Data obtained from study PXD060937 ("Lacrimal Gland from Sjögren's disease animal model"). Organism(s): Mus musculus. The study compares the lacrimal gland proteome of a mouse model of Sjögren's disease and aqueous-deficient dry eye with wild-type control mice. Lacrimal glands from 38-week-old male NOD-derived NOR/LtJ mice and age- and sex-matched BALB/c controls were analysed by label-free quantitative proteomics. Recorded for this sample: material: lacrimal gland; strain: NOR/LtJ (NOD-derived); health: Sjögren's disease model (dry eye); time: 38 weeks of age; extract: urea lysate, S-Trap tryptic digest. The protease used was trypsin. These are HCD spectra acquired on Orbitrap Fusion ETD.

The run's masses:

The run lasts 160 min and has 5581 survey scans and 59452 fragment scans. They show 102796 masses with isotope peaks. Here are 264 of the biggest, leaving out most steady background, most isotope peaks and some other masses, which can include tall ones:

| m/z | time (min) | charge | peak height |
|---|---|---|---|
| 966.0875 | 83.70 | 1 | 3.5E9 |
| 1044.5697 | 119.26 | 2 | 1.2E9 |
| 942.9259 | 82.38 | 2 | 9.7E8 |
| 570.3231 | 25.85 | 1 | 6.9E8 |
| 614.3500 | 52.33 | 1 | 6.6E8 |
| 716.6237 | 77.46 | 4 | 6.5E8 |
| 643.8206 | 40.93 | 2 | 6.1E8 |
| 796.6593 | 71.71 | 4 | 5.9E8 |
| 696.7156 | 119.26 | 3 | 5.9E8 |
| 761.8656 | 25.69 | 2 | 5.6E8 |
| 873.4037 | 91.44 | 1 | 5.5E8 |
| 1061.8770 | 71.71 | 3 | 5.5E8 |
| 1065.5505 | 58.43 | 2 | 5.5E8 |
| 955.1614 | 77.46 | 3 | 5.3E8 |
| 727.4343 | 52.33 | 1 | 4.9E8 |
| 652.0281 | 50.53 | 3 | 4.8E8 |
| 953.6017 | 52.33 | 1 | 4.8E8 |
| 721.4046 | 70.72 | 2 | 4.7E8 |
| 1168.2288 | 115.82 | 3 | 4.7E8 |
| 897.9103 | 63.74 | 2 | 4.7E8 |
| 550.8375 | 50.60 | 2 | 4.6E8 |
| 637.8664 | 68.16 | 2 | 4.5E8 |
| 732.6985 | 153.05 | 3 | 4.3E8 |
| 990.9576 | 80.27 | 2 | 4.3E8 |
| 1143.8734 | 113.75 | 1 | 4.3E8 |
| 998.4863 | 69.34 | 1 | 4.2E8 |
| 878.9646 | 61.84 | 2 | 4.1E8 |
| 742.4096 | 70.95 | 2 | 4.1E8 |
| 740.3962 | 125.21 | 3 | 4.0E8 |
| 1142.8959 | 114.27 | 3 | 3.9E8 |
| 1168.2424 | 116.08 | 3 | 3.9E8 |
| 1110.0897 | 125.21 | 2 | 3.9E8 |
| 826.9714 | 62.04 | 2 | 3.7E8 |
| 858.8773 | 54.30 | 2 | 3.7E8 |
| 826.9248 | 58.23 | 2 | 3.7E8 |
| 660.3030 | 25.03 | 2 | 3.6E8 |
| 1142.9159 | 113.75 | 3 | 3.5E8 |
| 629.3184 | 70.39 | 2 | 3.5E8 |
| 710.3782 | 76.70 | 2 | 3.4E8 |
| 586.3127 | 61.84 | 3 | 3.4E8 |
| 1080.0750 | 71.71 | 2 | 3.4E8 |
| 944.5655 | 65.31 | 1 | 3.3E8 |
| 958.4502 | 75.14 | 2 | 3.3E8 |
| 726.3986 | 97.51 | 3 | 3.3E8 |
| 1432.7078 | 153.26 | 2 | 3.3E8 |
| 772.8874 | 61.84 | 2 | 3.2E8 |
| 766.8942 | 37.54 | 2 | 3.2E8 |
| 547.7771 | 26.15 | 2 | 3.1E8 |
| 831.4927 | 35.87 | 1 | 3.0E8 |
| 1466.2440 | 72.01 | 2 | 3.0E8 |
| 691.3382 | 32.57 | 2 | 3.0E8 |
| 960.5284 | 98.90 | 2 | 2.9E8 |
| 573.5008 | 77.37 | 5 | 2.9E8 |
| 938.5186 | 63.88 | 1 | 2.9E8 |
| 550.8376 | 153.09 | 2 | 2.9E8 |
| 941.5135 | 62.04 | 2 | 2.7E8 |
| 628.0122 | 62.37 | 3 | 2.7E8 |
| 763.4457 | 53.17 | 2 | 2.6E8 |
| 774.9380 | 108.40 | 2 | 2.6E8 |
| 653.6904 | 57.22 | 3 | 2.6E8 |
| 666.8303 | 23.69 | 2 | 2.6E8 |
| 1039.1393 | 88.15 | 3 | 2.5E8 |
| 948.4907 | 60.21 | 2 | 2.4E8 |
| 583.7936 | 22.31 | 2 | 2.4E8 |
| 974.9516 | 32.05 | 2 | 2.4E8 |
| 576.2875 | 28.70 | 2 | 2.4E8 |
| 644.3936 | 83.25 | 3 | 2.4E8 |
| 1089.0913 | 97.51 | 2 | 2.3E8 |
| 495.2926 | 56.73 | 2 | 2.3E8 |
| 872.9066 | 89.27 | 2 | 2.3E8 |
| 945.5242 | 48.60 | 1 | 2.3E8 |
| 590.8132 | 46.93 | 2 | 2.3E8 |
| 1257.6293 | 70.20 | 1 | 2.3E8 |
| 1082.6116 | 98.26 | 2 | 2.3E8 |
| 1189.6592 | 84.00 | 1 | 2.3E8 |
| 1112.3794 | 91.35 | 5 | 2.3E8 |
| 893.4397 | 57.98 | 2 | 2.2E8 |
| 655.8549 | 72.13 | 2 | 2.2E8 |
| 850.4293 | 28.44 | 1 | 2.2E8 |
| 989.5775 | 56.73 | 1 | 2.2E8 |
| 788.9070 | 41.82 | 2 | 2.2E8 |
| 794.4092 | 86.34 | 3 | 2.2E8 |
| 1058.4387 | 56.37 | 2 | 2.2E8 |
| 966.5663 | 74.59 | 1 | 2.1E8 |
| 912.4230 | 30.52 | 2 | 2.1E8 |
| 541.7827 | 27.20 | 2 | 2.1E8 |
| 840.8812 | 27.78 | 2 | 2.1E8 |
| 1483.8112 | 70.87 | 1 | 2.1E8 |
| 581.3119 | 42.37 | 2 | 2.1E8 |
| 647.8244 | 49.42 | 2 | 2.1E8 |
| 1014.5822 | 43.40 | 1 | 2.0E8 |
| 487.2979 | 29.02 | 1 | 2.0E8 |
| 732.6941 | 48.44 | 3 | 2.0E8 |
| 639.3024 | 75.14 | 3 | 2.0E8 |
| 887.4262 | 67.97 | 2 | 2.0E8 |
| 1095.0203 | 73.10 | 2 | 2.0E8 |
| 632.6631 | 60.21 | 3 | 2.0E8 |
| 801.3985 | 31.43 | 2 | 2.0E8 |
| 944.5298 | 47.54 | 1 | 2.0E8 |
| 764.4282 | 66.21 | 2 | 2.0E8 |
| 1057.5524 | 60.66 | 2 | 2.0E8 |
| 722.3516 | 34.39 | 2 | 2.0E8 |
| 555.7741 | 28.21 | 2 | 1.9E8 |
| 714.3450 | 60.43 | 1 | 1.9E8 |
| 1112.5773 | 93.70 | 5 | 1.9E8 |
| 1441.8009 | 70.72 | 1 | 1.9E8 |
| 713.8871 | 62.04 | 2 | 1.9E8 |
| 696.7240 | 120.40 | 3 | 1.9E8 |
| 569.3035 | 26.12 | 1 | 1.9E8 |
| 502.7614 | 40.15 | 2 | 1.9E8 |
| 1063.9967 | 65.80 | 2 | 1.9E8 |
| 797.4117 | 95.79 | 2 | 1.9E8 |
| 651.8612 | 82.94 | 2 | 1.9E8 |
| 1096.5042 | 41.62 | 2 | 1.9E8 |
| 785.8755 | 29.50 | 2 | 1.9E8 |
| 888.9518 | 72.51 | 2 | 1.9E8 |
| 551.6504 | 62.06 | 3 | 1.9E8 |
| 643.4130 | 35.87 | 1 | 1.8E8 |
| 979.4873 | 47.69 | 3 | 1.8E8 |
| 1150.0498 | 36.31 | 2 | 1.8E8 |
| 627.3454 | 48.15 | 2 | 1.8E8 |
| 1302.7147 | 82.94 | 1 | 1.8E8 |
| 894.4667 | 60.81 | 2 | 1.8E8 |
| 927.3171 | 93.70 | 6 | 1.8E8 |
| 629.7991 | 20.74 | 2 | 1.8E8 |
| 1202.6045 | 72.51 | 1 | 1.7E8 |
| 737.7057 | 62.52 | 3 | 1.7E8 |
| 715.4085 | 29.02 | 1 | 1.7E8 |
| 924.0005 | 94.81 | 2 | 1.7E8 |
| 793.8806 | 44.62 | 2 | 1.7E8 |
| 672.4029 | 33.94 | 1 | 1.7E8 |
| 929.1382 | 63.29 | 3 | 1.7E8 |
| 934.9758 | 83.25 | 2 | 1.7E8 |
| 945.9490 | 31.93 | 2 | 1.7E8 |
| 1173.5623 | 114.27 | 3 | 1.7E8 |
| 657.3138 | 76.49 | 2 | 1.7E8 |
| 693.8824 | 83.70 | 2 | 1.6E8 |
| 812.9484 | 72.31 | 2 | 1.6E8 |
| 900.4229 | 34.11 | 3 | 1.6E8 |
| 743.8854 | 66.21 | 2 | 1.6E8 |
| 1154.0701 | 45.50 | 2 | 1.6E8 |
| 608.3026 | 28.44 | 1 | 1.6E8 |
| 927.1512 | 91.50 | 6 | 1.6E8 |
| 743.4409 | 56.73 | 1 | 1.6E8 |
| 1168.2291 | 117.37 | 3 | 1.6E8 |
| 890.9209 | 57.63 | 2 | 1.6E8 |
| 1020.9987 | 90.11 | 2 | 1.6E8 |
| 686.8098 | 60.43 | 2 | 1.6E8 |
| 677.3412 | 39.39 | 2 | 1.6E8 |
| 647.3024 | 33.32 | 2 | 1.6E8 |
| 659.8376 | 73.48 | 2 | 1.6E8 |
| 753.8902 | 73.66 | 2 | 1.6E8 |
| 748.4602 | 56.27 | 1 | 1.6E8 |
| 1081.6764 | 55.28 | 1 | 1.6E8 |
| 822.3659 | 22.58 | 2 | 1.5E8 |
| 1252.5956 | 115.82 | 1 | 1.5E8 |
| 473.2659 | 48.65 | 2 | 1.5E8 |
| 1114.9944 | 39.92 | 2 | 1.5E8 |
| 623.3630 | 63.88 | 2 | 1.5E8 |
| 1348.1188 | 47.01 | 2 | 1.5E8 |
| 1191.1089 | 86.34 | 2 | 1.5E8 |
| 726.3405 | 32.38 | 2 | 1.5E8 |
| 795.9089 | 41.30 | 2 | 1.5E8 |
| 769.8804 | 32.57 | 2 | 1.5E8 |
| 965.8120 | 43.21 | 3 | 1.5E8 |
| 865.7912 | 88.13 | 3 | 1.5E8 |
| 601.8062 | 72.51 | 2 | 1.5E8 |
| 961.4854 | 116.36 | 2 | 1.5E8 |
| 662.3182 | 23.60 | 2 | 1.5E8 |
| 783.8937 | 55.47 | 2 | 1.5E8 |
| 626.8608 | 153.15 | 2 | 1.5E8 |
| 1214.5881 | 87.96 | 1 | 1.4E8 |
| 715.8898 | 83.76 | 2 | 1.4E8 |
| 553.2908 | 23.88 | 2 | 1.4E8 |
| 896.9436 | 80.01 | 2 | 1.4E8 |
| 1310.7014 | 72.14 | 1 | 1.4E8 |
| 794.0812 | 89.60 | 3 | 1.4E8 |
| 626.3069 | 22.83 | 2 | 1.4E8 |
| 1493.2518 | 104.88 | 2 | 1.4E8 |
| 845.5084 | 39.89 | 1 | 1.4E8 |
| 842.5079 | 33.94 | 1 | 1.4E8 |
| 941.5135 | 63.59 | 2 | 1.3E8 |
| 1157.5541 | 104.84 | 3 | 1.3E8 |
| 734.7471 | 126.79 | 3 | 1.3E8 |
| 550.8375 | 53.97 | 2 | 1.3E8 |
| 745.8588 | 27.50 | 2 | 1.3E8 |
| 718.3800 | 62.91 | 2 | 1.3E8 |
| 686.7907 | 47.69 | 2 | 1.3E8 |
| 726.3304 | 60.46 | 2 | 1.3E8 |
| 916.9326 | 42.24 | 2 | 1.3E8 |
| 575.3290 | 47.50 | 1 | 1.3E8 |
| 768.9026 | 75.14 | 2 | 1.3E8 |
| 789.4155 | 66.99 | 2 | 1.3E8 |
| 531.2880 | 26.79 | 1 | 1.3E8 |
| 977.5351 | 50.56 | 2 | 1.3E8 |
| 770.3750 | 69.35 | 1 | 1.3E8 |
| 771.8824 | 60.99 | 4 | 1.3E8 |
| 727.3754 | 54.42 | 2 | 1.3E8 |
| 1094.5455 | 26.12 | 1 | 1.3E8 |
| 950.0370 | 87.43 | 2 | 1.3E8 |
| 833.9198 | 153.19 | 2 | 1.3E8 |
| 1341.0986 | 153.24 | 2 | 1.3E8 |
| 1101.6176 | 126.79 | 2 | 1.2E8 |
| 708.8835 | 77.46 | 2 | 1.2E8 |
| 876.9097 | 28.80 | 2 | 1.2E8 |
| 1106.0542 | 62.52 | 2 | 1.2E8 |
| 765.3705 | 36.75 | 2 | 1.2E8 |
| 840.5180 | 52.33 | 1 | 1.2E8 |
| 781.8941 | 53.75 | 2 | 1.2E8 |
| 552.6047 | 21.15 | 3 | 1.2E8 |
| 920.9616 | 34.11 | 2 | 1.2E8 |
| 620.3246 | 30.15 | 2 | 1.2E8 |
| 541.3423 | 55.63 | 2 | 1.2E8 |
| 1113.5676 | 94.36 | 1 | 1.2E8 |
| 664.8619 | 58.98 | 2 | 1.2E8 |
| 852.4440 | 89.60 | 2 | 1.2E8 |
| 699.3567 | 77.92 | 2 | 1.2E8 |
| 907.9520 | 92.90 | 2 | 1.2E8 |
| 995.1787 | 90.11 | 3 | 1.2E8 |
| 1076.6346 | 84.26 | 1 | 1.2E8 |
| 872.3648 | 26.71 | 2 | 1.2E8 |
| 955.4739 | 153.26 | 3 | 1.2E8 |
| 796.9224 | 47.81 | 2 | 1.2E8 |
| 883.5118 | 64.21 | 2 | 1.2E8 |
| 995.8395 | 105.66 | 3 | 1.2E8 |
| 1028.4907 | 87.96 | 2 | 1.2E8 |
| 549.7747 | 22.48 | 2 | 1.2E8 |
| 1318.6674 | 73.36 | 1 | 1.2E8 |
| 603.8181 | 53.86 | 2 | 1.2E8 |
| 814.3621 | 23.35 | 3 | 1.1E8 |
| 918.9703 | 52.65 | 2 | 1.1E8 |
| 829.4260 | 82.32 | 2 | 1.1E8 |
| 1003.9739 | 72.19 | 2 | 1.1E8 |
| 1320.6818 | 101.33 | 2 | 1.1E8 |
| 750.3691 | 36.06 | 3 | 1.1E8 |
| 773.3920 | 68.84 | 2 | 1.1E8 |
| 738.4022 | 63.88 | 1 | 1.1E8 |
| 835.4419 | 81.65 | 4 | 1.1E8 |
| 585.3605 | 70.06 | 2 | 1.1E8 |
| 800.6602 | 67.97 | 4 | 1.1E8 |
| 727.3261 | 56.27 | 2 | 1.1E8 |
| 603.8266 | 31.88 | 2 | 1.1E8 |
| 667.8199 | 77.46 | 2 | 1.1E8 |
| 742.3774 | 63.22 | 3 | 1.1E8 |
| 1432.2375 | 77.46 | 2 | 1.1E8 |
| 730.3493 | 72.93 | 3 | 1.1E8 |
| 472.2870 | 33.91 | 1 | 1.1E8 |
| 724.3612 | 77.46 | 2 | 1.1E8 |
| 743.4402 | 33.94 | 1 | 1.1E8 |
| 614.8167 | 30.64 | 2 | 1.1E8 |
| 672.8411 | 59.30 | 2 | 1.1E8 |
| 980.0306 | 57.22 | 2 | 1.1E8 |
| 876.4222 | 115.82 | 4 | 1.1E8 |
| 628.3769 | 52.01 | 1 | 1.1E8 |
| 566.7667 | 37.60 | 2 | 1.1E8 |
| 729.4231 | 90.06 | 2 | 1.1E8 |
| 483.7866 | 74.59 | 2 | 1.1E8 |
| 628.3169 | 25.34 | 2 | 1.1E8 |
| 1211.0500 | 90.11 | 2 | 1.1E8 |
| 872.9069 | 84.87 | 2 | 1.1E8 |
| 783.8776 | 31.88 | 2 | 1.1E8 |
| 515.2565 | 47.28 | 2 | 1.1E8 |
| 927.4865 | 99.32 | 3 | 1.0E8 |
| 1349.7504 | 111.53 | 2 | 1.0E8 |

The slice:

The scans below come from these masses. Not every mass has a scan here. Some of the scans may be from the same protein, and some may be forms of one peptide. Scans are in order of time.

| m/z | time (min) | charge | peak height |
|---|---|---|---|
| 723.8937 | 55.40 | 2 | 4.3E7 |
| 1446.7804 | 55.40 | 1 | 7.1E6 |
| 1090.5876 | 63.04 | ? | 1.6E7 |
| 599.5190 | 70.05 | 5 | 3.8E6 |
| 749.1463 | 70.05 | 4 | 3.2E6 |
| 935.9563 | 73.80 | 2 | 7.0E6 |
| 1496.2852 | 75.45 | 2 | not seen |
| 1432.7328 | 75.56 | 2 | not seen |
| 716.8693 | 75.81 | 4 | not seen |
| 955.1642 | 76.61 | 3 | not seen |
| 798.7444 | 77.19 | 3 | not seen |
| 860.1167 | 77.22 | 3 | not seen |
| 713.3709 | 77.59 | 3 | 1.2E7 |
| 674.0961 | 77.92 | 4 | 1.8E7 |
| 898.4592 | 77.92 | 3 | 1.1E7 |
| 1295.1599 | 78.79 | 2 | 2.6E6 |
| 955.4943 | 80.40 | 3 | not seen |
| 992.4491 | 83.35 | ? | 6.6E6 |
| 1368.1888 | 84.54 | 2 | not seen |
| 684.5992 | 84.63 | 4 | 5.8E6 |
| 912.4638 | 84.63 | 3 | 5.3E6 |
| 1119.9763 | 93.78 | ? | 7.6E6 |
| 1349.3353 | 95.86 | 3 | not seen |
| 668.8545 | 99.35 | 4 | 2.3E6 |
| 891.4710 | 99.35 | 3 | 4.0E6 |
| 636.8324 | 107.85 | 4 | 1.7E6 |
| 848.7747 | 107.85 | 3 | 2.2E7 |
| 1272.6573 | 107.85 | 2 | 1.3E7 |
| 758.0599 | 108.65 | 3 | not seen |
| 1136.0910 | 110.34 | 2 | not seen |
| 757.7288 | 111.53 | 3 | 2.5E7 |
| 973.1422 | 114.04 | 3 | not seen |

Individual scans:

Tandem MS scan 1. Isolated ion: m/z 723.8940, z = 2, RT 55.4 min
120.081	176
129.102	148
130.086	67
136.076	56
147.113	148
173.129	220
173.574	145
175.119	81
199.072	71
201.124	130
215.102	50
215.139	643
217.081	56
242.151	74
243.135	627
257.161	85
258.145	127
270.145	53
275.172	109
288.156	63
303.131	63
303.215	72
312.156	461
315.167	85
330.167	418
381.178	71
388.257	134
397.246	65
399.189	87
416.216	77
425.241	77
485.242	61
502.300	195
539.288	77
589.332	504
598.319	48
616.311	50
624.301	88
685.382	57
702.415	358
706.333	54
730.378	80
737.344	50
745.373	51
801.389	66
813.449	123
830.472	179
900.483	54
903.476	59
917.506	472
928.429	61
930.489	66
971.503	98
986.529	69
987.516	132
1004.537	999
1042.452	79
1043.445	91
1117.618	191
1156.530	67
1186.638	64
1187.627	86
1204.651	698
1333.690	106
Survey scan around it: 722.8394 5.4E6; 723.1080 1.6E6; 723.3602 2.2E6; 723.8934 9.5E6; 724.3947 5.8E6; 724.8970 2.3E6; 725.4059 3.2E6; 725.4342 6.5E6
What it could be:
1. IESLSSQLSNLQK, probability 99%
Interpreted peaks: 147.113: y1 | 275.172: y2 | 388.257: y3 | 502.300: y4 | 589.332: y5 | 702.415: y6 | 830.472: y7 | 917.506: y8 | 1004.537: y9 | 1117.618: y10 | 1204.651: y11 | 1333.690: y12 | 243.135: b2 | 330.167: b3 | 745.373: b7 | 129.102: y1-H2O | 130.086: y1-NH3 | 257.161: y2-H2O | 258.145: y2-NH3 | 685.382: y6-NH3 | 813.449: y7-NH3 | 900.483: y8-NH3 | 986.529: y9-H2O | 987.516: y9-NH3 | 1186.638: y11-H2O | 1187.627: y11-NH3 | 312.156: b3-H2O | 425.241: b4-H2O | 215.139: a2 | 173.129: SL-CO internal | 199.072: ES-H2O internal | 201.124: SL internal | 217.081: ES internal | 242.151: QL internal | 270.145: SLS-H2O internal | 288.156: SLS internal | 303.131: SSQ internal | 315.167: LSN internal | 416.216: LSSQ internal

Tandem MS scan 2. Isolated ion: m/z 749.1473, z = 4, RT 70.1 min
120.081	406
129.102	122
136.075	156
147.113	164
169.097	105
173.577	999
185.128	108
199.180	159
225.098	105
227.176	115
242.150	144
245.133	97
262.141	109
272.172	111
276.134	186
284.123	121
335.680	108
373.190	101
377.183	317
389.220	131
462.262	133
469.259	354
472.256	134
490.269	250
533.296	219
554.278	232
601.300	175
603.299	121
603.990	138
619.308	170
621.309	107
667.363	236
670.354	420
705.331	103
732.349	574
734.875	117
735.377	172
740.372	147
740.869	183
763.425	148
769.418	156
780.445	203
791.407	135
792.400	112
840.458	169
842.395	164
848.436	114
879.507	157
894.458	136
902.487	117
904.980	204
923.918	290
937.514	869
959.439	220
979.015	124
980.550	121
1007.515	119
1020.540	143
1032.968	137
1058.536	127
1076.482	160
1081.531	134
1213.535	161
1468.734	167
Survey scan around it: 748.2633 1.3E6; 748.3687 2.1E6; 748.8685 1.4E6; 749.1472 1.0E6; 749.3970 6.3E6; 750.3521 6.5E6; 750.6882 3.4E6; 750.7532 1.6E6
What it could be:
1. LLSHCLLVTLASHHPADFTPAVHASLDK, probability 99%
Interpreted peaks: 147.113: y1 | 262.141: y2 | 462.262: y4 | 533.296: y5 | 670.354: y6 | 335.680: y6++ | 769.418: y7 | 840.458: y8 | 937.514: y9 | 469.259: y9++ | 1468.734: y14 | 734.875: y14++ | 1007.515: y19++ | 848.436: y24+++ | 227.176: b2 | 554.278: b5 | 667.363: b6 | 780.445: b7 | 879.507: b8 | 980.550: b9 | 763.425: b14++ | 904.980: b17++ | 129.102: y1-H2O | 1020.540: y10-H2O | 199.180: a2 | 169.097: PA internal | 185.128: LA internal | 225.098: SH internal | 284.123: PAD internal | 120.081: Imm-F | 735.377: y14++ isotope

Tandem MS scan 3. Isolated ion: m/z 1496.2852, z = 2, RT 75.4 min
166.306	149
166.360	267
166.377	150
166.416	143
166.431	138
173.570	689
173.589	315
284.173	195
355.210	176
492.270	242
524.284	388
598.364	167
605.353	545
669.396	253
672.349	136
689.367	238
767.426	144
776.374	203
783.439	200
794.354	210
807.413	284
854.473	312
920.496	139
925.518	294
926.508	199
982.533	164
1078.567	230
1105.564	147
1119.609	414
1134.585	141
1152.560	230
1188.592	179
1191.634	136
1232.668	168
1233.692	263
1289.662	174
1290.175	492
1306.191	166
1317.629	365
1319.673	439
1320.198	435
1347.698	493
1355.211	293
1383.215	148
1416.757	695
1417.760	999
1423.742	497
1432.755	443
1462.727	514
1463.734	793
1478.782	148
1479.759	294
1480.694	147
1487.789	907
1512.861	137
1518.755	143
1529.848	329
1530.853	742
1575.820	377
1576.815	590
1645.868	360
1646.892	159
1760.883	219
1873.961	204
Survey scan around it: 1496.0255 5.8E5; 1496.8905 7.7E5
What it could be:
1. KVADALANAAGHLDDLPGALSALSDLHAHK, probability 99%
Interpreted peaks: 284.173: y2 | 355.210: y3 | 492.270: y4 | 605.353: y5 | 807.413: y7 | 920.496: y8 | 1078.567: y10 | 1191.634: y11 | 1416.757: y14 | 1529.848: y15 | 1289.662: y26++ | 598.364: b6 | 669.396: b7 | 783.439: b8 | 854.473: b9 | 925.518: b10 | 982.533: b11 | 1119.609: b12 | 1232.668: b13 | 1347.698: b14 | 1462.727: b15 | 1575.820: b16 | 1188.592: y24-H2O++ | 1423.742: y29-NH3++ | 1487.789: precursor-NH3++ | 1417.760: y14 isotope | 1463.734: b15 isotope | 1576.815: b16 isotope

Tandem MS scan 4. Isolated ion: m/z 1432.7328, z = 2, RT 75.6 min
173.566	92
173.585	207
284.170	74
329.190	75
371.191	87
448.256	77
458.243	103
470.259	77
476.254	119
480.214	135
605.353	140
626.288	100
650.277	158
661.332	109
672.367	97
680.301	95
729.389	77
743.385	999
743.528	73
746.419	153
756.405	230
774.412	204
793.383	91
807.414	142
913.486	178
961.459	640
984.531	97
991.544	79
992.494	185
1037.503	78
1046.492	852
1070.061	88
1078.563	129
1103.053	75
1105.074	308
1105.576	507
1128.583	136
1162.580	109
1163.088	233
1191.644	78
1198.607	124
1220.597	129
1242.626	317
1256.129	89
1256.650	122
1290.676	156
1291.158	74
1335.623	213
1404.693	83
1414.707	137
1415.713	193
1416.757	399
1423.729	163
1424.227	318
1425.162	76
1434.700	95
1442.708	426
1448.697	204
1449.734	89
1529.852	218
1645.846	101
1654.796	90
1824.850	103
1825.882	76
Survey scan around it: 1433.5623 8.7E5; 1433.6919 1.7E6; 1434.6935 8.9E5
Relative to scan 3, this peptide measures about 127.10 Da lighter. The peaks in common include that scan's y2, y5, y7, y10, y11, y14 and y15. Moved by the same mass: scan 3's b12 to 992.494 (b11 here), b13 to 1105.576 (b12 here), b14 to 1220.597 (b13 here), b15 to 1335.623 (b14 here), b16 to 1448.697 (b15 here).
What it could be:
1. VADALAN[Deamidated]AAGHLDDLPGALSALSDLHAHK, probability 95%
Interpreted peaks: 284.170: y2 | 605.353: y5 | 807.414: y7 | 991.544: y9 | 1078.563: y10 | 1191.644: y11 | 1416.757: y14 | 1529.852: y15 | 1105.074: y22++ | 1162.580: y23++ | 470.259: b5 | 992.494: b11 | 1105.576: b12 | 1220.597: b13 | 1335.623: b14 | 1448.697: b15 | 1291.158: b27++ | 756.405: y15-H2O++ | 793.383: b17-NH3++ | 1423.729: precursor-H2O++ | 1424.227: precursor-NH3++ | 371.191: ADAL internal | 1163.088: y23++ isotope

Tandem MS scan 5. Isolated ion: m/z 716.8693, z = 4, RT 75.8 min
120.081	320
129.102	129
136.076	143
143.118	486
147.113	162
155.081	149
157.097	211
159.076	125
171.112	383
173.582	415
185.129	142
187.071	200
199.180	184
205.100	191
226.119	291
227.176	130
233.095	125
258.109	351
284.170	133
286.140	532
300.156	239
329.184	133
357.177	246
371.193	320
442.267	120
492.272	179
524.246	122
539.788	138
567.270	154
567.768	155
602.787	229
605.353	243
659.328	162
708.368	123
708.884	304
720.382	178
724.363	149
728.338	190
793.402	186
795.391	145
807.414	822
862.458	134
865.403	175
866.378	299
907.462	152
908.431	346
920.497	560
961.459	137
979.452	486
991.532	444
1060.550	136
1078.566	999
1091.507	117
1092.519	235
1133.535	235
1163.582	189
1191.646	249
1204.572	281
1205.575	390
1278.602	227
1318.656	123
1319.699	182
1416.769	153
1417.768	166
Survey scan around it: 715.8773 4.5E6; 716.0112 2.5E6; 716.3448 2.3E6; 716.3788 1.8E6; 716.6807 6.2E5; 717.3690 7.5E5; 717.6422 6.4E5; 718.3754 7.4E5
What it could be:
1. VADALANAAGHLDDLPGALSALSDLHAHK with an M+1 precursor, probability 40%
2. VADALAN[Deamidated]AAGHLDDLPGALSALSDLHAHK, probability 35%
Interpreted peaks (top candidate): 147.113: y1 | 284.170: y2 | 492.272: y4 | 605.353: y5 | 720.382: y6 | 807.414: y7 | 920.497: y8 | 991.532: y9 | 1078.566: y10 | 539.788: y10++ | 1191.646: y11 | 1319.699: y13 | 1416.769: y14 | 708.884: y14++ | 171.112: b2 | 286.140: b3 | 357.177: b4 | 724.363: b15++ | 129.102: y1-H2O | 1060.550: y10-H2O | 708.368: b8-H2O | 143.118: a2 | 329.184: a4 | 155.081: PG internal | 159.076: SA internal | 185.129: AL internal | 187.071: AD internal | 226.119: PGA internal | 258.109: ADA internal | 300.156: DAL internal | 371.193: ADAL internal | 1417.768: y14 isotope

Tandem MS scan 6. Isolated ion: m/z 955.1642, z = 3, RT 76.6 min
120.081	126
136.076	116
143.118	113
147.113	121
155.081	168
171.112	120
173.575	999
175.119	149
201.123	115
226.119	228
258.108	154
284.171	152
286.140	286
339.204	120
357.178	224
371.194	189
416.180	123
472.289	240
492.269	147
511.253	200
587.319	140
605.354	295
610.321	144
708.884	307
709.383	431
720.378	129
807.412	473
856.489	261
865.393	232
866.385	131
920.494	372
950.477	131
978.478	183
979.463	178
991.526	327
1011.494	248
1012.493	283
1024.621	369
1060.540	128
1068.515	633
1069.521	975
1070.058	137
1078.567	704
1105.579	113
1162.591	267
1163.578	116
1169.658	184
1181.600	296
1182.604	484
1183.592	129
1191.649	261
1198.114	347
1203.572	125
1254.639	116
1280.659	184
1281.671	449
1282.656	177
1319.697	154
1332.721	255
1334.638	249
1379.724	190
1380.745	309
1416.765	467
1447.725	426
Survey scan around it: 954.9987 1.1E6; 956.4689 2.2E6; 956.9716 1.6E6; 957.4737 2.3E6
Against scan 4, this peptide measures about 0.98 Da lighter. The peaks in common include scan 4's y2, y5, y7, y9, y10, y11 and y14. Moved by the same mass: that scan's b14 to 1334.638, b15 to 1447.725.
What it could be:
1. VADALANAAGHLDDLPGALSALSDLHAHK, probability 99%
Interpreted peaks: 147.113: y1 | 284.171: y2 | 492.269: y4 | 605.354: y5 | 720.378: y6 | 807.412: y7 | 920.494: y8 | 991.526: y9 | 1078.567: y10 | 1191.649: y11 | 1319.697: y13 | 1416.765: y14 | 708.884: y14++ | 171.112: b2 | 286.140: b3 | 357.178: b4 | 1334.638: b14 | 1447.725: b15 | 1060.540: y10-H2O | 587.319: y11-H2O++ | 1280.659: y26-H2O++ | 1281.671: b27-H2O++ | 143.118: a2 | 226.119: PGA internal | 258.108: ADA internal | 339.204: LPGA internal | 371.194: ADAL internal | 709.383: y14++ isotope

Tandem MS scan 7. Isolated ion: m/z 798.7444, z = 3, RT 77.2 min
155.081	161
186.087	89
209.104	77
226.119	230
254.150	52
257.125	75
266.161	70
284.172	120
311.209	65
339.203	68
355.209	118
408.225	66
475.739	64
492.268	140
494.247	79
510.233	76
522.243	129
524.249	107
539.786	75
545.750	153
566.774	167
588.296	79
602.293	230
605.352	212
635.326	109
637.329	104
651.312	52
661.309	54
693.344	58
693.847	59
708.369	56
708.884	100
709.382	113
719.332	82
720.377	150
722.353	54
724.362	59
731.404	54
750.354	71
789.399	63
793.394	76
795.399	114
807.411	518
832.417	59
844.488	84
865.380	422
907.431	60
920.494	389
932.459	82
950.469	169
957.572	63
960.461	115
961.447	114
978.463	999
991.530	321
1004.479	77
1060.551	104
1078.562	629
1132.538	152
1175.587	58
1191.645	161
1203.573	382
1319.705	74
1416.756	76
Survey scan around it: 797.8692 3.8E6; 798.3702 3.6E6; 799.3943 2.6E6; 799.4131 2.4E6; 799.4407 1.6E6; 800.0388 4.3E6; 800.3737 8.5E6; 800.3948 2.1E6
Relative to scan 6, the neutral mass is about 469.26 Da lighter. The peaks in common include scan 6's y7, y8, y9, y10, y11, y13, y14 and y14++. Shifted by that mass: scan 6's b14 to 865.380 (b9 here), b15 to 978.463 (b10 here).
What it could be:
1. ANAAGHLDDLPGALSALSDLHAHK, probability 99%
Interpreted peaks: 284.172: y2 | 355.209: y3 | 492.268: y4 | 605.352: y5 | 720.377: y6 | 807.411: y7 | 920.494: y8 | 991.530: y9 | 1078.562: y10 | 539.786: y10++ | 1191.645: y11 | 1319.705: y13 | 1416.756: y14 | 708.884: y14++ | 186.087: b2 | 257.125: b3 | 522.243: b6 | 635.326: b7 | 750.354: b8 | 865.380: b9 | 978.463: b10 | 1132.538: b12 | 566.774: b12++ | 1203.573: b13 | 602.293: b13++ | 266.161: y2-H2O | 789.399: y7-H2O | 1060.551: y10-H2O | 960.461: b10-H2O | 693.344: b15-H2O++ | 494.247: a6 | 950.469: a10 | 1175.587: a13 | 155.081: PG internal | 209.104: HA internal | 226.119: PGA internal | 339.203: LPGA internal | 693.847: b15-H2O++ isotope | 709.382: y14++ isotope

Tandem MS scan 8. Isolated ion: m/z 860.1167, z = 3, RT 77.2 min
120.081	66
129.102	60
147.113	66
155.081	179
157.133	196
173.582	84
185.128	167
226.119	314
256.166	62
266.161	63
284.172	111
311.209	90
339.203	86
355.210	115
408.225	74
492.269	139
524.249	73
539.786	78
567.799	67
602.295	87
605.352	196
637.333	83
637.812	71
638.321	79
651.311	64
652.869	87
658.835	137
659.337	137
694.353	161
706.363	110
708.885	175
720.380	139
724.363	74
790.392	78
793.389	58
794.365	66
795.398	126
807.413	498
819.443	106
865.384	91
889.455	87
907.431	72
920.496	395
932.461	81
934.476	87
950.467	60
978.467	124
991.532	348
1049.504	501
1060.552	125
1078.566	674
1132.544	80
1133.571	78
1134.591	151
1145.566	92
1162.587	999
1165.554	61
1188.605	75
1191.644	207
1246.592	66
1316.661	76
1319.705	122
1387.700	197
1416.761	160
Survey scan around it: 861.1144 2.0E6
Compared with scan 7, this peptide measures about 184.12 Da heavier. Shared peaks include that scan's y8, y9, y10, y10++, y11, y13, y14 and y14++. Moved by the same mass: scan 7's b6 to 706.363 (b8 here), b7 to 819.443 (b9 here), b8 to 934.476 (b10 here), b9 to 1049.504 (b11 here), b10 to 1162.587 (b12 here).
What it could be:
1. ALANAAGHLDDLPGALSALSDLHAHK, probability 99%
Interpreted peaks: 147.113: y1 | 284.172: y2 | 355.210: y3 | 492.269: y4 | 605.352: y5 | 720.380: y6 | 807.413: y7 | 920.496: y8 | 991.532: y9 | 1078.566: y10 | 539.786: y10++ | 1191.644: y11 | 1319.705: y13 | 1416.761: y14 | 708.885: y14++ | 185.128: b2 | 256.166: b3 | 706.363: b8 | 819.443: b9 | 934.476: b10 | 1049.504: b11 | 1162.587: b12 | 1316.661: b14 | 658.835: b14++ | 1387.700: b15 | 694.353: b15++ | 129.102: y1-H2O | 266.161: y2-H2O | 790.392: y7-NH3 | 1060.552: y10-H2O | 1188.605: y24-H2O++ | 1145.566: b12-NH3 | 157.133: a2 | 1134.591: a12 | 155.081: PG internal | 226.119: PGA internal | 339.203: LPGA internal | 659.337: b14++ isotope

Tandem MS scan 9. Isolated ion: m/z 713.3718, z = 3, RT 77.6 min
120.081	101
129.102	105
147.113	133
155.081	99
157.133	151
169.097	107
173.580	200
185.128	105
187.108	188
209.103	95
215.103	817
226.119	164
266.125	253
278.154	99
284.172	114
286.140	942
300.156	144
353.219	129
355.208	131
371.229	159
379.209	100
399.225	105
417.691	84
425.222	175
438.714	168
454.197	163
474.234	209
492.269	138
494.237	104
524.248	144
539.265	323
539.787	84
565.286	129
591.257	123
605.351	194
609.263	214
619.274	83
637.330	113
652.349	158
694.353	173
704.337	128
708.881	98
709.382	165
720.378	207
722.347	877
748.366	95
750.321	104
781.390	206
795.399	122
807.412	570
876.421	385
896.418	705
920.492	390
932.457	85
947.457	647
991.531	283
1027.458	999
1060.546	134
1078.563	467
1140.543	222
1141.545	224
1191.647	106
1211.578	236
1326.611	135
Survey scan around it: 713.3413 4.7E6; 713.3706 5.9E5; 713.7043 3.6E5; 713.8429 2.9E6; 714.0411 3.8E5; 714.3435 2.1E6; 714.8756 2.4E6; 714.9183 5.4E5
Compared with scan 7, the neutral mass is about 256.12 Da lighter. The peaks in common include that scan's y6, y7, y8, y9, y10, y10++, y11 and y14++. Moved by the same mass: that scan's b6 to 266.125 (b3 here), b7 to 379.209 (b4 here), b8 to 494.237 (b5 here), b9 to 609.263 (b6 here), b10 to 722.347 (b7 here).
What it could be:
1. AGHLDDLPGALSALSDLHAHK, probability 99%
Interpreted peaks: 147.113: y1 | 284.172: y2 | 355.208: y3 | 492.269: y4 | 605.351: y5 | 720.378: y6 | 807.412: y7 | 920.492: y8 | 991.531: y9 | 1078.563: y10 | 539.787: y10++ | 1191.647: y11 | 708.881: y14++ | 266.125: b3 | 379.209: b4 | 494.237: b5 | 609.263: b6 | 722.347: b7 | 876.421: b9 | 438.714: b9++ | 947.457: b10 | 474.234: b10++ | 1060.546: b11 | 129.102: y1-H2O | 591.257: b6-H2O | 704.337: b7-H2O | 565.286: b12-H2O++ | 694.353: a7 | 155.081: PG internal | 157.133: AL-CO internal | 185.128: AL internal | 209.103: HA internal | 226.119: PGA internal | 709.382: y14++ isotope

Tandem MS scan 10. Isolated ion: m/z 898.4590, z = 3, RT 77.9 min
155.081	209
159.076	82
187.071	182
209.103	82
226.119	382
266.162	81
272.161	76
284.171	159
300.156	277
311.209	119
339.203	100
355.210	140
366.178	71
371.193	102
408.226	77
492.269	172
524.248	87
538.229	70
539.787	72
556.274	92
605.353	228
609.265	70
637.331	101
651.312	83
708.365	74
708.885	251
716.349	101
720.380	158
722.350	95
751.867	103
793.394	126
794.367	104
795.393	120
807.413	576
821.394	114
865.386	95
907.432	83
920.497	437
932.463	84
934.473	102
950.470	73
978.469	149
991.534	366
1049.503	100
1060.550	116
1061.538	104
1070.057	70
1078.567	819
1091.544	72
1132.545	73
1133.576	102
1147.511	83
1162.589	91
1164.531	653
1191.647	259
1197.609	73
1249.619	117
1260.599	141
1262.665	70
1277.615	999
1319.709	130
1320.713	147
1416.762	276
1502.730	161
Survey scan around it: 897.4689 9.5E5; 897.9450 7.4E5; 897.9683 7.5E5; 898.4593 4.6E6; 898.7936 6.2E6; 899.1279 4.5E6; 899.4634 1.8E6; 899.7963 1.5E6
Against scan 8, this peptide measures about 115.03 Da heavier. The peaks in common include that scan's y8, y9, y10, y10++, y11, y13, y14 and y14++. Shifted by that mass: scan 8's b2 to 300.156 (b3 here), b3 to 371.193 (b4 here), b8 to 821.394 (b9 here), b9 to 934.473 (b10 here), b10 to 1049.503 (b11 here).
What it could be:
1. DALANAAGHLDDLPGALSALSDLHAHK, probability 99%
Interpreted peaks: 284.171: y2 | 355.210: y3 | 492.269: y4 | 605.353: y5 | 720.380: y6 | 807.413: y7 | 920.497: y8 | 991.534: y9 | 1078.567: y10 | 539.787: y10++ | 1191.647: y11 | 1319.709: y13 | 1416.762: y14 | 708.885: y14++ | 1197.609: y24++ | 187.071: b2 | 300.156: b3 | 371.193: b4 | 556.274: b6 | 821.394: b9 | 934.473: b10 | 1049.503: b11 | 1164.531: b12 | 1277.615: b13 | 716.349: b15++ | 1502.730: b16 | 751.867: b16++ | 266.162: y2-H2O | 1060.550: y10-H2O | 1061.538: y10-NH3 | 1147.511: b12-NH3 | 1260.599: b13-NH3 | 159.076: a2 | 272.161: a3 | 793.394: a9 | 1249.619: a13 | 155.081: PG internal | 209.103: HA internal | 226.119: PGA internal | 339.203: LPGA internal | 366.178: HLD internal | 1320.713: y13 isotope

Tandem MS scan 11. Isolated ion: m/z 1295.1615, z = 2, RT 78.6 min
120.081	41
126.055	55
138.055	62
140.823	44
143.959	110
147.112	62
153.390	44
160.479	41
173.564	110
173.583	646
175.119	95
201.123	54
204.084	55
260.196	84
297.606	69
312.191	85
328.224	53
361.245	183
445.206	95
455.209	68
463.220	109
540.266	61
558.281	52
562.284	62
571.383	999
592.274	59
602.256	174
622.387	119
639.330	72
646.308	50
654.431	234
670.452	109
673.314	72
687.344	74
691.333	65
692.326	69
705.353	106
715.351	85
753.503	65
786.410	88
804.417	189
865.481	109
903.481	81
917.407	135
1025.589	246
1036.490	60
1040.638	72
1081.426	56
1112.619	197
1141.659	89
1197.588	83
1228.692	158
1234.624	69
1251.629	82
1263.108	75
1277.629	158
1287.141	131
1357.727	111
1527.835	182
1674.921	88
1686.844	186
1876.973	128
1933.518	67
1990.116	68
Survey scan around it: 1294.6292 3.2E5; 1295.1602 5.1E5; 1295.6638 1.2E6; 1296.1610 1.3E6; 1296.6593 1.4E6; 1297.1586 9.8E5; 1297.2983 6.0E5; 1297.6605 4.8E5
What it could be:
1. VFSEVELVSNNMQSPEEVPITLK, probability 99%
Interpreted peaks: 147.112: y1 | 260.196: y2 | 361.245: y3 | 571.383: y5 | 670.452: y6 | 1025.589: y9 | 1112.619: y10 | 1686.844: y15 | 463.220: b4 | 562.284: b5 | 691.333: b6 | 804.417: b7 | 903.481: b8 | 445.206: b4-H2O | 673.314: b6-H2O | 786.410: b7-H2O | 312.191: PIT internal | 328.224: ITL internal | 120.081: Imm-F
Probable second peptide in the scan: TFSHELSDFGLESTTGEVPVVAIR (2+), giving 175.119: y1 | 602.256: b5 | 654.431: y6 | 753.503: y7 | 1141.659: y11 | 1228.692: y12 | 1357.727: y13 | 1527.835: y15 | 1876.973: y18

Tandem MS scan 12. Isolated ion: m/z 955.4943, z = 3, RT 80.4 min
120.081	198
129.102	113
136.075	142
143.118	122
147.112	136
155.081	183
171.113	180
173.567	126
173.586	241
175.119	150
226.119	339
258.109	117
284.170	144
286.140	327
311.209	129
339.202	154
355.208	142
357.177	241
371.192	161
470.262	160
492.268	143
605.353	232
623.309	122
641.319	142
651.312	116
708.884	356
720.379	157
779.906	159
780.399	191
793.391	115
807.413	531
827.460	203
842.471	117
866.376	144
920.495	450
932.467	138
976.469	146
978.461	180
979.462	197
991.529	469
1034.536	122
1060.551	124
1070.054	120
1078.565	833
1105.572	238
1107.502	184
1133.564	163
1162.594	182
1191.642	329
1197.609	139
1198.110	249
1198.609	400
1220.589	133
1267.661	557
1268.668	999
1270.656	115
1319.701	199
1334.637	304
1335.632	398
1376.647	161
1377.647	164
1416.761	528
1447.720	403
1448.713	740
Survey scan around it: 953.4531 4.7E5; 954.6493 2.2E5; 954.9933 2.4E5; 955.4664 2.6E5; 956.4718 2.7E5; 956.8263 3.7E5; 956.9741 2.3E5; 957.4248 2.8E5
What it could be:
1. VADALANAAGHLDDLPGALSALSDLHAHK with an M+1 precursor, probability 40%
2. VADALAN[Deamidated]AAGHLDDLPGALSALSDLHAHK, probability 10%
Interpreted peaks (top candidate): 147.112: y1 | 284.170: y2 | 355.208: y3 | 492.268: y4 | 605.353: y5 | 720.379: y6 | 807.413: y7 | 920.495: y8 | 991.529: y9 | 1078.565: y10 | 1191.642: y11 | 1319.701: y13 | 1416.761: y14 | 708.884: y14++ | 1197.609: y24++ | 171.113: b2 | 286.140: b3 | 357.177: b4 | 470.262: b5 | 1334.637: b14 | 1447.720: b15 | 129.102: y1-H2O | 1060.551: y10-H2O | 143.118: a2 | 155.081: PG internal | 226.119: PGA internal | 258.109: ADA internal | 339.202: LPGA internal | 371.192: ADAL internal | 1198.110: y24++ isotope | 1198.609: y24++ 2nd isotope | 1335.632: b14 isotope | 1448.713: b15 isotope

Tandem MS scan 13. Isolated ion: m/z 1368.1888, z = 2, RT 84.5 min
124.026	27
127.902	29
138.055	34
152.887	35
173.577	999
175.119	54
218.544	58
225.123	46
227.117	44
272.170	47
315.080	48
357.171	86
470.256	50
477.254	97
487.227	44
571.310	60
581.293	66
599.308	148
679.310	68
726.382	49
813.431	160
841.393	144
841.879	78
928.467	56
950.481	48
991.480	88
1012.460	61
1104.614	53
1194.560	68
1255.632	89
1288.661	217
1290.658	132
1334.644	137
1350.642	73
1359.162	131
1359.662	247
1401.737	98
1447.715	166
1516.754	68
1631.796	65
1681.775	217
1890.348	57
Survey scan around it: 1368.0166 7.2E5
Against scan 6, the neutral mass is about 128.11 Da lighter. Recurring here: scan 6's b4, b14 and b15. Shifted by that mass: that scan's y5 to 477.254 (y4 here), y7 to 679.310 (y6 here), y14 to 1288.661 (y13 here).
What it could be:
1. VADALANAAGHLDDLPGALSALSDLHAH, probability 90%
Interpreted peaks: 227.117: y2 | 477.254: y4 | 679.310: y6 | 950.481: y9 | 1288.661: y13 | 1401.737: y14 | 1516.754: y15 | 1631.796: y16 | 357.171: b4 | 470.256: b5 | 726.382: b8 | 991.480: b11 | 1334.644: b14 | 1447.715: b15 | 1290.658: b27++ | 928.467: b20-NH3++ | 1359.162: precursor-H2O++ | 1359.662: precursor-NH3++

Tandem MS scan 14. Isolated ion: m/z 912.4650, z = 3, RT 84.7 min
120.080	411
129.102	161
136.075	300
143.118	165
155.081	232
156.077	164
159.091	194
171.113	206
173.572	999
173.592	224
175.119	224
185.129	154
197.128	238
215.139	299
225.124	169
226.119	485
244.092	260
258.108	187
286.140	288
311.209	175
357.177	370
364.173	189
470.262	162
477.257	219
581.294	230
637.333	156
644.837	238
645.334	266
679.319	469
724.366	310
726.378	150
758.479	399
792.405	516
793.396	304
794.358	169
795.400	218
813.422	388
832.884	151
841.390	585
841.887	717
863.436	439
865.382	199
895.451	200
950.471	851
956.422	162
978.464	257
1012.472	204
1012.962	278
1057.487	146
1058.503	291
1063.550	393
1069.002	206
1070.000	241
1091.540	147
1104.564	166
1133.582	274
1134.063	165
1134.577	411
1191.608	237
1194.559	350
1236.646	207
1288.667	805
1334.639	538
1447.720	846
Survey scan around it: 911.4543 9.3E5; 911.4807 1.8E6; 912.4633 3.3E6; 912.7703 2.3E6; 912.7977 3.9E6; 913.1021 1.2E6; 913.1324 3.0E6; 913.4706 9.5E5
Same neutral mass as scan 13, in a different charge state and at about the same time. Recurring here: scan 13's b5, b8, b14, b15, y4, y6, y9 and y13.
What it could be:
1. VADALANAAGHLDDLPGALSALSDLHAH, probability 99%
Interpreted peaks: 156.077: y1 | 364.173: y3 | 477.257: y4 | 679.319: y6 | 792.405: y7 | 863.436: y8 | 950.471: y9 | 1063.550: y10 | 1191.608: y12 | 1288.667: y13 | 644.837: y13++ | 171.113: b2 | 286.140: b3 | 357.177: b4 | 470.262: b5 | 726.378: b8 | 1334.639: b14 | 1447.720: b15 | 724.366: b15++ | 637.333: b7-H2O | 143.118: a2 | 155.081: PG internal | 185.129: AL internal | 226.119: PGA internal | 258.108: ADA internal | 645.334: y13++ isotope

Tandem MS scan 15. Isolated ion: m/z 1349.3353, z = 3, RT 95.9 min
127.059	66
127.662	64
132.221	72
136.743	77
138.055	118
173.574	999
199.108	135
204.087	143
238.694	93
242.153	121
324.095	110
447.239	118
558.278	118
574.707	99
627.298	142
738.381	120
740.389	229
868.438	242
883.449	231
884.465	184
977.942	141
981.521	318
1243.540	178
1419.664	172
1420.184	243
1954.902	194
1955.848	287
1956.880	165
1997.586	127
What it could be: unidentified

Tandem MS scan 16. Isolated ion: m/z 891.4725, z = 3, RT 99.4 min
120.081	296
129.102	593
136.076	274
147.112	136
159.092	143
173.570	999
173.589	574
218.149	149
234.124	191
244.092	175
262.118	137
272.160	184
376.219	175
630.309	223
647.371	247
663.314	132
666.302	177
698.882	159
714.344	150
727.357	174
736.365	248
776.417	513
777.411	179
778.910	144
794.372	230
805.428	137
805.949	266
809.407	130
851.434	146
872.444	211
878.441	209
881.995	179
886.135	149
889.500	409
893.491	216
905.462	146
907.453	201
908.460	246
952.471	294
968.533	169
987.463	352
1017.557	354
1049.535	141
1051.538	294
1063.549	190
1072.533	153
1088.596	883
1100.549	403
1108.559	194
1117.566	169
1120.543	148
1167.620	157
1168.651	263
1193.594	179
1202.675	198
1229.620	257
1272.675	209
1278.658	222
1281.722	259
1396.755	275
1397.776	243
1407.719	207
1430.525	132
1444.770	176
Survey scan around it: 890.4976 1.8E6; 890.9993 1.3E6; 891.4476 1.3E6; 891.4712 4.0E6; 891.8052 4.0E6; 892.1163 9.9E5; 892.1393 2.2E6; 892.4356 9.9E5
What it could be:
1. KSLEGDLEDLKDQIAQLEASLSAAK, probability 99%
Interpreted peaks: 147.112: y1 | 218.149: y2 | 376.219: y4 | 647.371: y7 | 776.417: y8 | 889.500: y9 | 1017.557: y10 | 1088.596: y11 | 1444.770: y14 | 630.309: b6 | 872.444: b8 | 987.463: b9 | 1100.549: b10 | 736.365: b13++ | 129.102: y1-H2O | 272.160: y3-NH3 | 727.357: b13-H2O++

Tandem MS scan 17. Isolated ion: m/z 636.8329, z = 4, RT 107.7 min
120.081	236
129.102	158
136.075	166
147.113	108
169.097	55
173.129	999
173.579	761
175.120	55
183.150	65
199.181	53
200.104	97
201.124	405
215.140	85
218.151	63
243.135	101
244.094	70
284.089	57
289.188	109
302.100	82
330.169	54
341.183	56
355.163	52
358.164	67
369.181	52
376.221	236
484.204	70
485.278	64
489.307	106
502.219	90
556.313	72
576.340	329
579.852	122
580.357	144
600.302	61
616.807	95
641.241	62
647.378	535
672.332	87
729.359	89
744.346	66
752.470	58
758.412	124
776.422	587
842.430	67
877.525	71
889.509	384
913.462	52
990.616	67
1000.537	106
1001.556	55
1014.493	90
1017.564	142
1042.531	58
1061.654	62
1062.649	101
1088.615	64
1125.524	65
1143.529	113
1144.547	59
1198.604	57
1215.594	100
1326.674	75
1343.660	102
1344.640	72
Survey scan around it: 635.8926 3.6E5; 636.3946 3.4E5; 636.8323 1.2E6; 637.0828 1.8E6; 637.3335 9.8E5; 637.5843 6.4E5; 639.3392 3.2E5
Compared with scan 16, the neutral mass is about 128.09 Da lighter. The peaks in common include scan 16's y1, y2, y4, y7, y8, y9, y10 and y11. Shifted by that mass, divided by the ion's charge: scan 16's b6 to 502.219 (b5 here), b8 to 744.346 (b7 here), b13++ to 672.332 (b12++ here).
What it could be:
1. SLEGDLEDLKDQIAQLEASLSAAK, probability 99%
Interpreted peaks: 147.113: y1 | 218.151: y2 | 289.188: y3 | 376.221: y4 | 489.307: y5 | 576.340: y6 | 647.378: y7 | 776.422: y8 | 889.509: y9 | 1017.564: y10 | 1088.615: y11 | 201.124: b2 | 330.169: b3 | 502.219: b5 | 744.346: b7 | 1215.594: b11 | 1343.660: b12 | 672.332: b12++ | 129.102: y1-H2O | 758.412: y8-H2O | 1000.537: y10-NH3 | 369.181: b4-H2O | 484.204: b5-H2O | 173.129: a2 | 200.104: AQ internal | 215.140: LE-CO internal | 243.135: LE internal | 244.094: DQ internal | 284.089: EGD-H2O internal | 302.100: EGD internal | 358.164: DLE internal | 485.278: LKDQ internal

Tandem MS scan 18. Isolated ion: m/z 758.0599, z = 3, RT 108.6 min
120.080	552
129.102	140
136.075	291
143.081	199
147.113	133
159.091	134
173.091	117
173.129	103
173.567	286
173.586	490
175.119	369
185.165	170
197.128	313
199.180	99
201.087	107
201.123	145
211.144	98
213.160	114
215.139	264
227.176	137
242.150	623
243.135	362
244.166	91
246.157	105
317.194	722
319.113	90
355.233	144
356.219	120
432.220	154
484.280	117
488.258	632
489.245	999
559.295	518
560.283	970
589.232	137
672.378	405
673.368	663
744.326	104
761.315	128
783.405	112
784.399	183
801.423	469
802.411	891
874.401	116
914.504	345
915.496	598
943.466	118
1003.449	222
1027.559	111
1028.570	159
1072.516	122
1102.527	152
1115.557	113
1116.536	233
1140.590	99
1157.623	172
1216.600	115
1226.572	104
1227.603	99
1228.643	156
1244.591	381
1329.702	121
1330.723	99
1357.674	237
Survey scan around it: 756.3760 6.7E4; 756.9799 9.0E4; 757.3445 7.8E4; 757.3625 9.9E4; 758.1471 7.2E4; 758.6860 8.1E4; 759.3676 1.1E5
What it could be: unassigned

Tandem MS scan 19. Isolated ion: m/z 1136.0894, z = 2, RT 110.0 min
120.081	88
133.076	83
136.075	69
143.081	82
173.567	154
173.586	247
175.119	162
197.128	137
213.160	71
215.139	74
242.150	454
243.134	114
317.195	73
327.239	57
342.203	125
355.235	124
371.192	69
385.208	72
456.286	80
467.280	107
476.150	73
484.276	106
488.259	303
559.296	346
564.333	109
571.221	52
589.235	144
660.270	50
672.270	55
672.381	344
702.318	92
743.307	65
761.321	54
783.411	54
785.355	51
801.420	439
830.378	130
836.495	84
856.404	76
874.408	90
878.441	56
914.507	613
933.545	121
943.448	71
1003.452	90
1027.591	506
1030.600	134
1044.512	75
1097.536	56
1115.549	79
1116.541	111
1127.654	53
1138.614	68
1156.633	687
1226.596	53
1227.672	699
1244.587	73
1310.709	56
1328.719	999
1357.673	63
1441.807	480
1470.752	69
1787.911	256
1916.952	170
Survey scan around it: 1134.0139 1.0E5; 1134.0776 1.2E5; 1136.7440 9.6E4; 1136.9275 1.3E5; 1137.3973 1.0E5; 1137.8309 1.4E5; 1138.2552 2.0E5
What it could be:
1. DLC[Methylthio]KPNSLVVEIPPFRNQR, probability 60%
Interpreted peaks: 175.119: y1 | 914.507: y7 | 1027.591: y8 | 1156.633: y9 | 1115.549: b10 | 1244.587: b11 | 1357.673: b12 | 1138.614: y9-H2O | 1097.536: b10-H2O | 1226.596: b11-H2O | 342.203: VEI internal | 120.081: Imm-F

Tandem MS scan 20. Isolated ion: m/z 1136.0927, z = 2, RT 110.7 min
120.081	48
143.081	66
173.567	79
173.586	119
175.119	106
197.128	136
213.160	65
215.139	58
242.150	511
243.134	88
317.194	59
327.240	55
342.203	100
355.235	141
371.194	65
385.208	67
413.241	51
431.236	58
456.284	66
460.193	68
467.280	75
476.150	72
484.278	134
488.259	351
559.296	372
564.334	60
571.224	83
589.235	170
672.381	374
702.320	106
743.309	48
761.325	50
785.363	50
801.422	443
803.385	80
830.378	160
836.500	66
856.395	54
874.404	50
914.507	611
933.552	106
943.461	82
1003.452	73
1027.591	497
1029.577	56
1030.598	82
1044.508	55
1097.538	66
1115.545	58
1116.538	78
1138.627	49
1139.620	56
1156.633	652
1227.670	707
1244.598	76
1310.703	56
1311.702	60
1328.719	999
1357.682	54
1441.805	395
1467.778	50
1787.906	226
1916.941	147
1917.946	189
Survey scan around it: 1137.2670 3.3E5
What it could be:
1. DLC[Methylthio]KPNSLVVEIPPFRNQR, probability 60%
Interpreted peaks: 175.119: y1 | 914.507: y7 | 1027.591: y8 | 1156.633: y9 | 1115.545: b10 | 1244.598: b11 | 1357.682: b12 | 1138.627: y9-H2O | 1097.538: b10-H2O | 342.203: VEI internal | 120.081: Imm-F | 1116.538: b10 isotope

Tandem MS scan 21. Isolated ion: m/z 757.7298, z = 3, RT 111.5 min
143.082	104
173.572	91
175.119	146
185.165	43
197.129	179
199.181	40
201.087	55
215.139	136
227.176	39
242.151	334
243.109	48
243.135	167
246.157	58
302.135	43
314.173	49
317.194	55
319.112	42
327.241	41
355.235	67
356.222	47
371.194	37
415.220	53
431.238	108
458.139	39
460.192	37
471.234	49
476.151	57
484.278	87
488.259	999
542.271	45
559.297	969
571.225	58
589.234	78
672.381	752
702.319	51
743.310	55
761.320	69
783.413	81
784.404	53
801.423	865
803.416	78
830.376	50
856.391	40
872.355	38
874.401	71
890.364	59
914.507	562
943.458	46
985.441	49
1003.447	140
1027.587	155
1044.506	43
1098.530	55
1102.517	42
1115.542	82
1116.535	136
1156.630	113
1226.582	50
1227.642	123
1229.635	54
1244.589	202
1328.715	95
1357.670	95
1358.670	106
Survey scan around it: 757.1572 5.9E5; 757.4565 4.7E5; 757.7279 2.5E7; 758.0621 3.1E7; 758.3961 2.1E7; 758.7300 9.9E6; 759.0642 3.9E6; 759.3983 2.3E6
What it could be:
1. DLC[Methylthio]KPNSLVVEIPPFRNQR, probability 90%
Interpreted peaks: 175.119: y1 | 914.507: y7 | 1027.587: y8 | 1156.630: y9 | 302.135: b5++ | 1115.542: b10 | 1244.589: b11 | 1357.670: b12 | 1098.530: b10-NH3 | 1226.582: b11-H2O | 1358.670: b12 isotope

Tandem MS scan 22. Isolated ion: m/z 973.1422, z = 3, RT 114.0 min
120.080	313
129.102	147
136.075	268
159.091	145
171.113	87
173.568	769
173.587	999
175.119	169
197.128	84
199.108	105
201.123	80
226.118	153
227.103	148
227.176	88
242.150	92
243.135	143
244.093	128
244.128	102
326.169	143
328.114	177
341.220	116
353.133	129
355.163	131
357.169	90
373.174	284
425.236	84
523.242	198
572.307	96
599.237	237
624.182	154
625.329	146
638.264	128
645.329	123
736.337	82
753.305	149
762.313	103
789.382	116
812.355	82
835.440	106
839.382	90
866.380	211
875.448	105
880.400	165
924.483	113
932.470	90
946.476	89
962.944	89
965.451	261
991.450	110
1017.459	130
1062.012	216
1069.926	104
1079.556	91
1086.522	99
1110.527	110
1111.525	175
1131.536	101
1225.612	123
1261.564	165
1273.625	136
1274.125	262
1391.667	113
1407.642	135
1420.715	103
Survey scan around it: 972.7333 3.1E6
What it could be:
1. DKEPEVVFIGDSLVQLMHQC[Methylthio]EIWR, probability 90%
Interpreted peaks: 175.119: y1 | 1017.459: y7 | 1261.564: y9 | 1110.527: y18++ | 244.128: b2 | 373.174: b3 | 736.337: y11-NH3++ | 226.118: b2-H2O | 227.103: b2-NH3 | 355.163: b3-H2O | 120.080: Imm-F | 159.091: Imm-W

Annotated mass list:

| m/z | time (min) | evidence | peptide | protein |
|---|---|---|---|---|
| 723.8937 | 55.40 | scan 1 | IESLSSQLSNLQK | Lmnb1 |
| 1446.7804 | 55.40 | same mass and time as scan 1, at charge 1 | IESLSSQLSNLQK | Lmnb1 |
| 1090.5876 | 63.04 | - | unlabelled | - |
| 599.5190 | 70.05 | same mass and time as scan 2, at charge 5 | LLSHCLLVTLASHHPADFTPAVHASLDK | Hba-a1 |
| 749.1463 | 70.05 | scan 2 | LLSHCLLVTLASHHPADFTPAVHASLDK | Hba-a1 |
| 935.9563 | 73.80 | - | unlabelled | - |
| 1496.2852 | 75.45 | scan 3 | KVADALANAAGHLDDLPGALSALSDLHAHK | Hba-a1 |
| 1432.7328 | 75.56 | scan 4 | VADALAN[Deamidated]AAGHLDDLPGALSALSDLHAHK | Hba-a1 |
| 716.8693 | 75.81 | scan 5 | VADALANAAGHLDDLPGALSALSDLHAHK with an M+1 precursor (only a guess) | Hba-a1, if the peptide is right |
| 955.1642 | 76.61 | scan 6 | VADALANAAGHLDDLPGALSALSDLHAHK | Hba-a1 |
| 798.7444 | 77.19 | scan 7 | ANAAGHLDDLPGALSALSDLHAHK | Hba-a1 |
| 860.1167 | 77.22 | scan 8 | ALANAAGHLDDLPGALSALSDLHAHK | Hba-a1 |
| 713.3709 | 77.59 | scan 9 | AGHLDDLPGALSALSDLHAHK | Hba-a1 |
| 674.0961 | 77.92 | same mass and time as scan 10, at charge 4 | DALANAAGHLDDLPGALSALSDLHAHK | Hba-a1 |
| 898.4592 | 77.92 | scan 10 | DALANAAGHLDDLPGALSALSDLHAHK | Hba-a1 |
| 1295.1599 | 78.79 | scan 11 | VFSEVELVSNNMQSPEEVPITLK | Dpep1 |
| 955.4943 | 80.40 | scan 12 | VADALANAAGHLDDLPGALSALSDLHAHK with an M+1 precursor (only a guess) | Hba-a1, if the peptide is right |
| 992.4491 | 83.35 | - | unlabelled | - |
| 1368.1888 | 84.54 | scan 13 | VADALANAAGHLDDLPGALSALSDLHAH | Hba-a1 |
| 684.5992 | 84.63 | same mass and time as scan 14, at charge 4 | VADALANAAGHLDDLPGALSALSDLHAH | Hba-a1 |
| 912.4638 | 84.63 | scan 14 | VADALANAAGHLDDLPGALSALSDLHAH | Hba-a1 |
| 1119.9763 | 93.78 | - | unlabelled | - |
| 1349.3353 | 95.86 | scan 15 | unlabelled | - |
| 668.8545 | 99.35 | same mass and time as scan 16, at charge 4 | KSLEGDLEDLKDQIAQLEASLSAAK | Lmnb1 |
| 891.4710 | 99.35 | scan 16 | KSLEGDLEDLKDQIAQLEASLSAAK | Lmnb1 |
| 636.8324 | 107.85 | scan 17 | SLEGDLEDLKDQIAQLEASLSAAK | Lmnb1 |
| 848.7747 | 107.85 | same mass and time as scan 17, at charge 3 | SLEGDLEDLKDQIAQLEASLSAAK | Lmnb1 |
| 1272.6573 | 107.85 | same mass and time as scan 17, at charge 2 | SLEGDLEDLKDQIAQLEASLSAAK | Lmnb1 |
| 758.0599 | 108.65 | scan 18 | unlabelled | - |
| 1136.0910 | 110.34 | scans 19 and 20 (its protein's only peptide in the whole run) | DLC[Methylthio]KPNSLVVEIPPFRNQR (uncertain) | Nfatc1, if the peptide is right (rests on one peptide) |
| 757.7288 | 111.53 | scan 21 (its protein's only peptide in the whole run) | DLC[Methylthio]KPNSLVVEIPPFRNQR | Nfatc1 (rests on one peptide) |
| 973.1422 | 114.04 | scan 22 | DKEPEVVFIGDSLVQLMHQC[Methylthio]EIWR | Pafah1b3 |

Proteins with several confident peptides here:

- Scans 1, 16 and 17: 3 peptides of Lamin-B1 (Lmnb1, P14733). These scans cover residues 158-182 and 301-313 of its 588 residues.
- Scans 2, 3, 4, 6, 7, 8, 9, 10, 13 and 14: 8 peptides of Alpha globin 1 (Hba-a1, Q91VB8). These scans cover residues 62-91 and 101-128 of its 142 residues. Scans 5 and 12 may belong here too.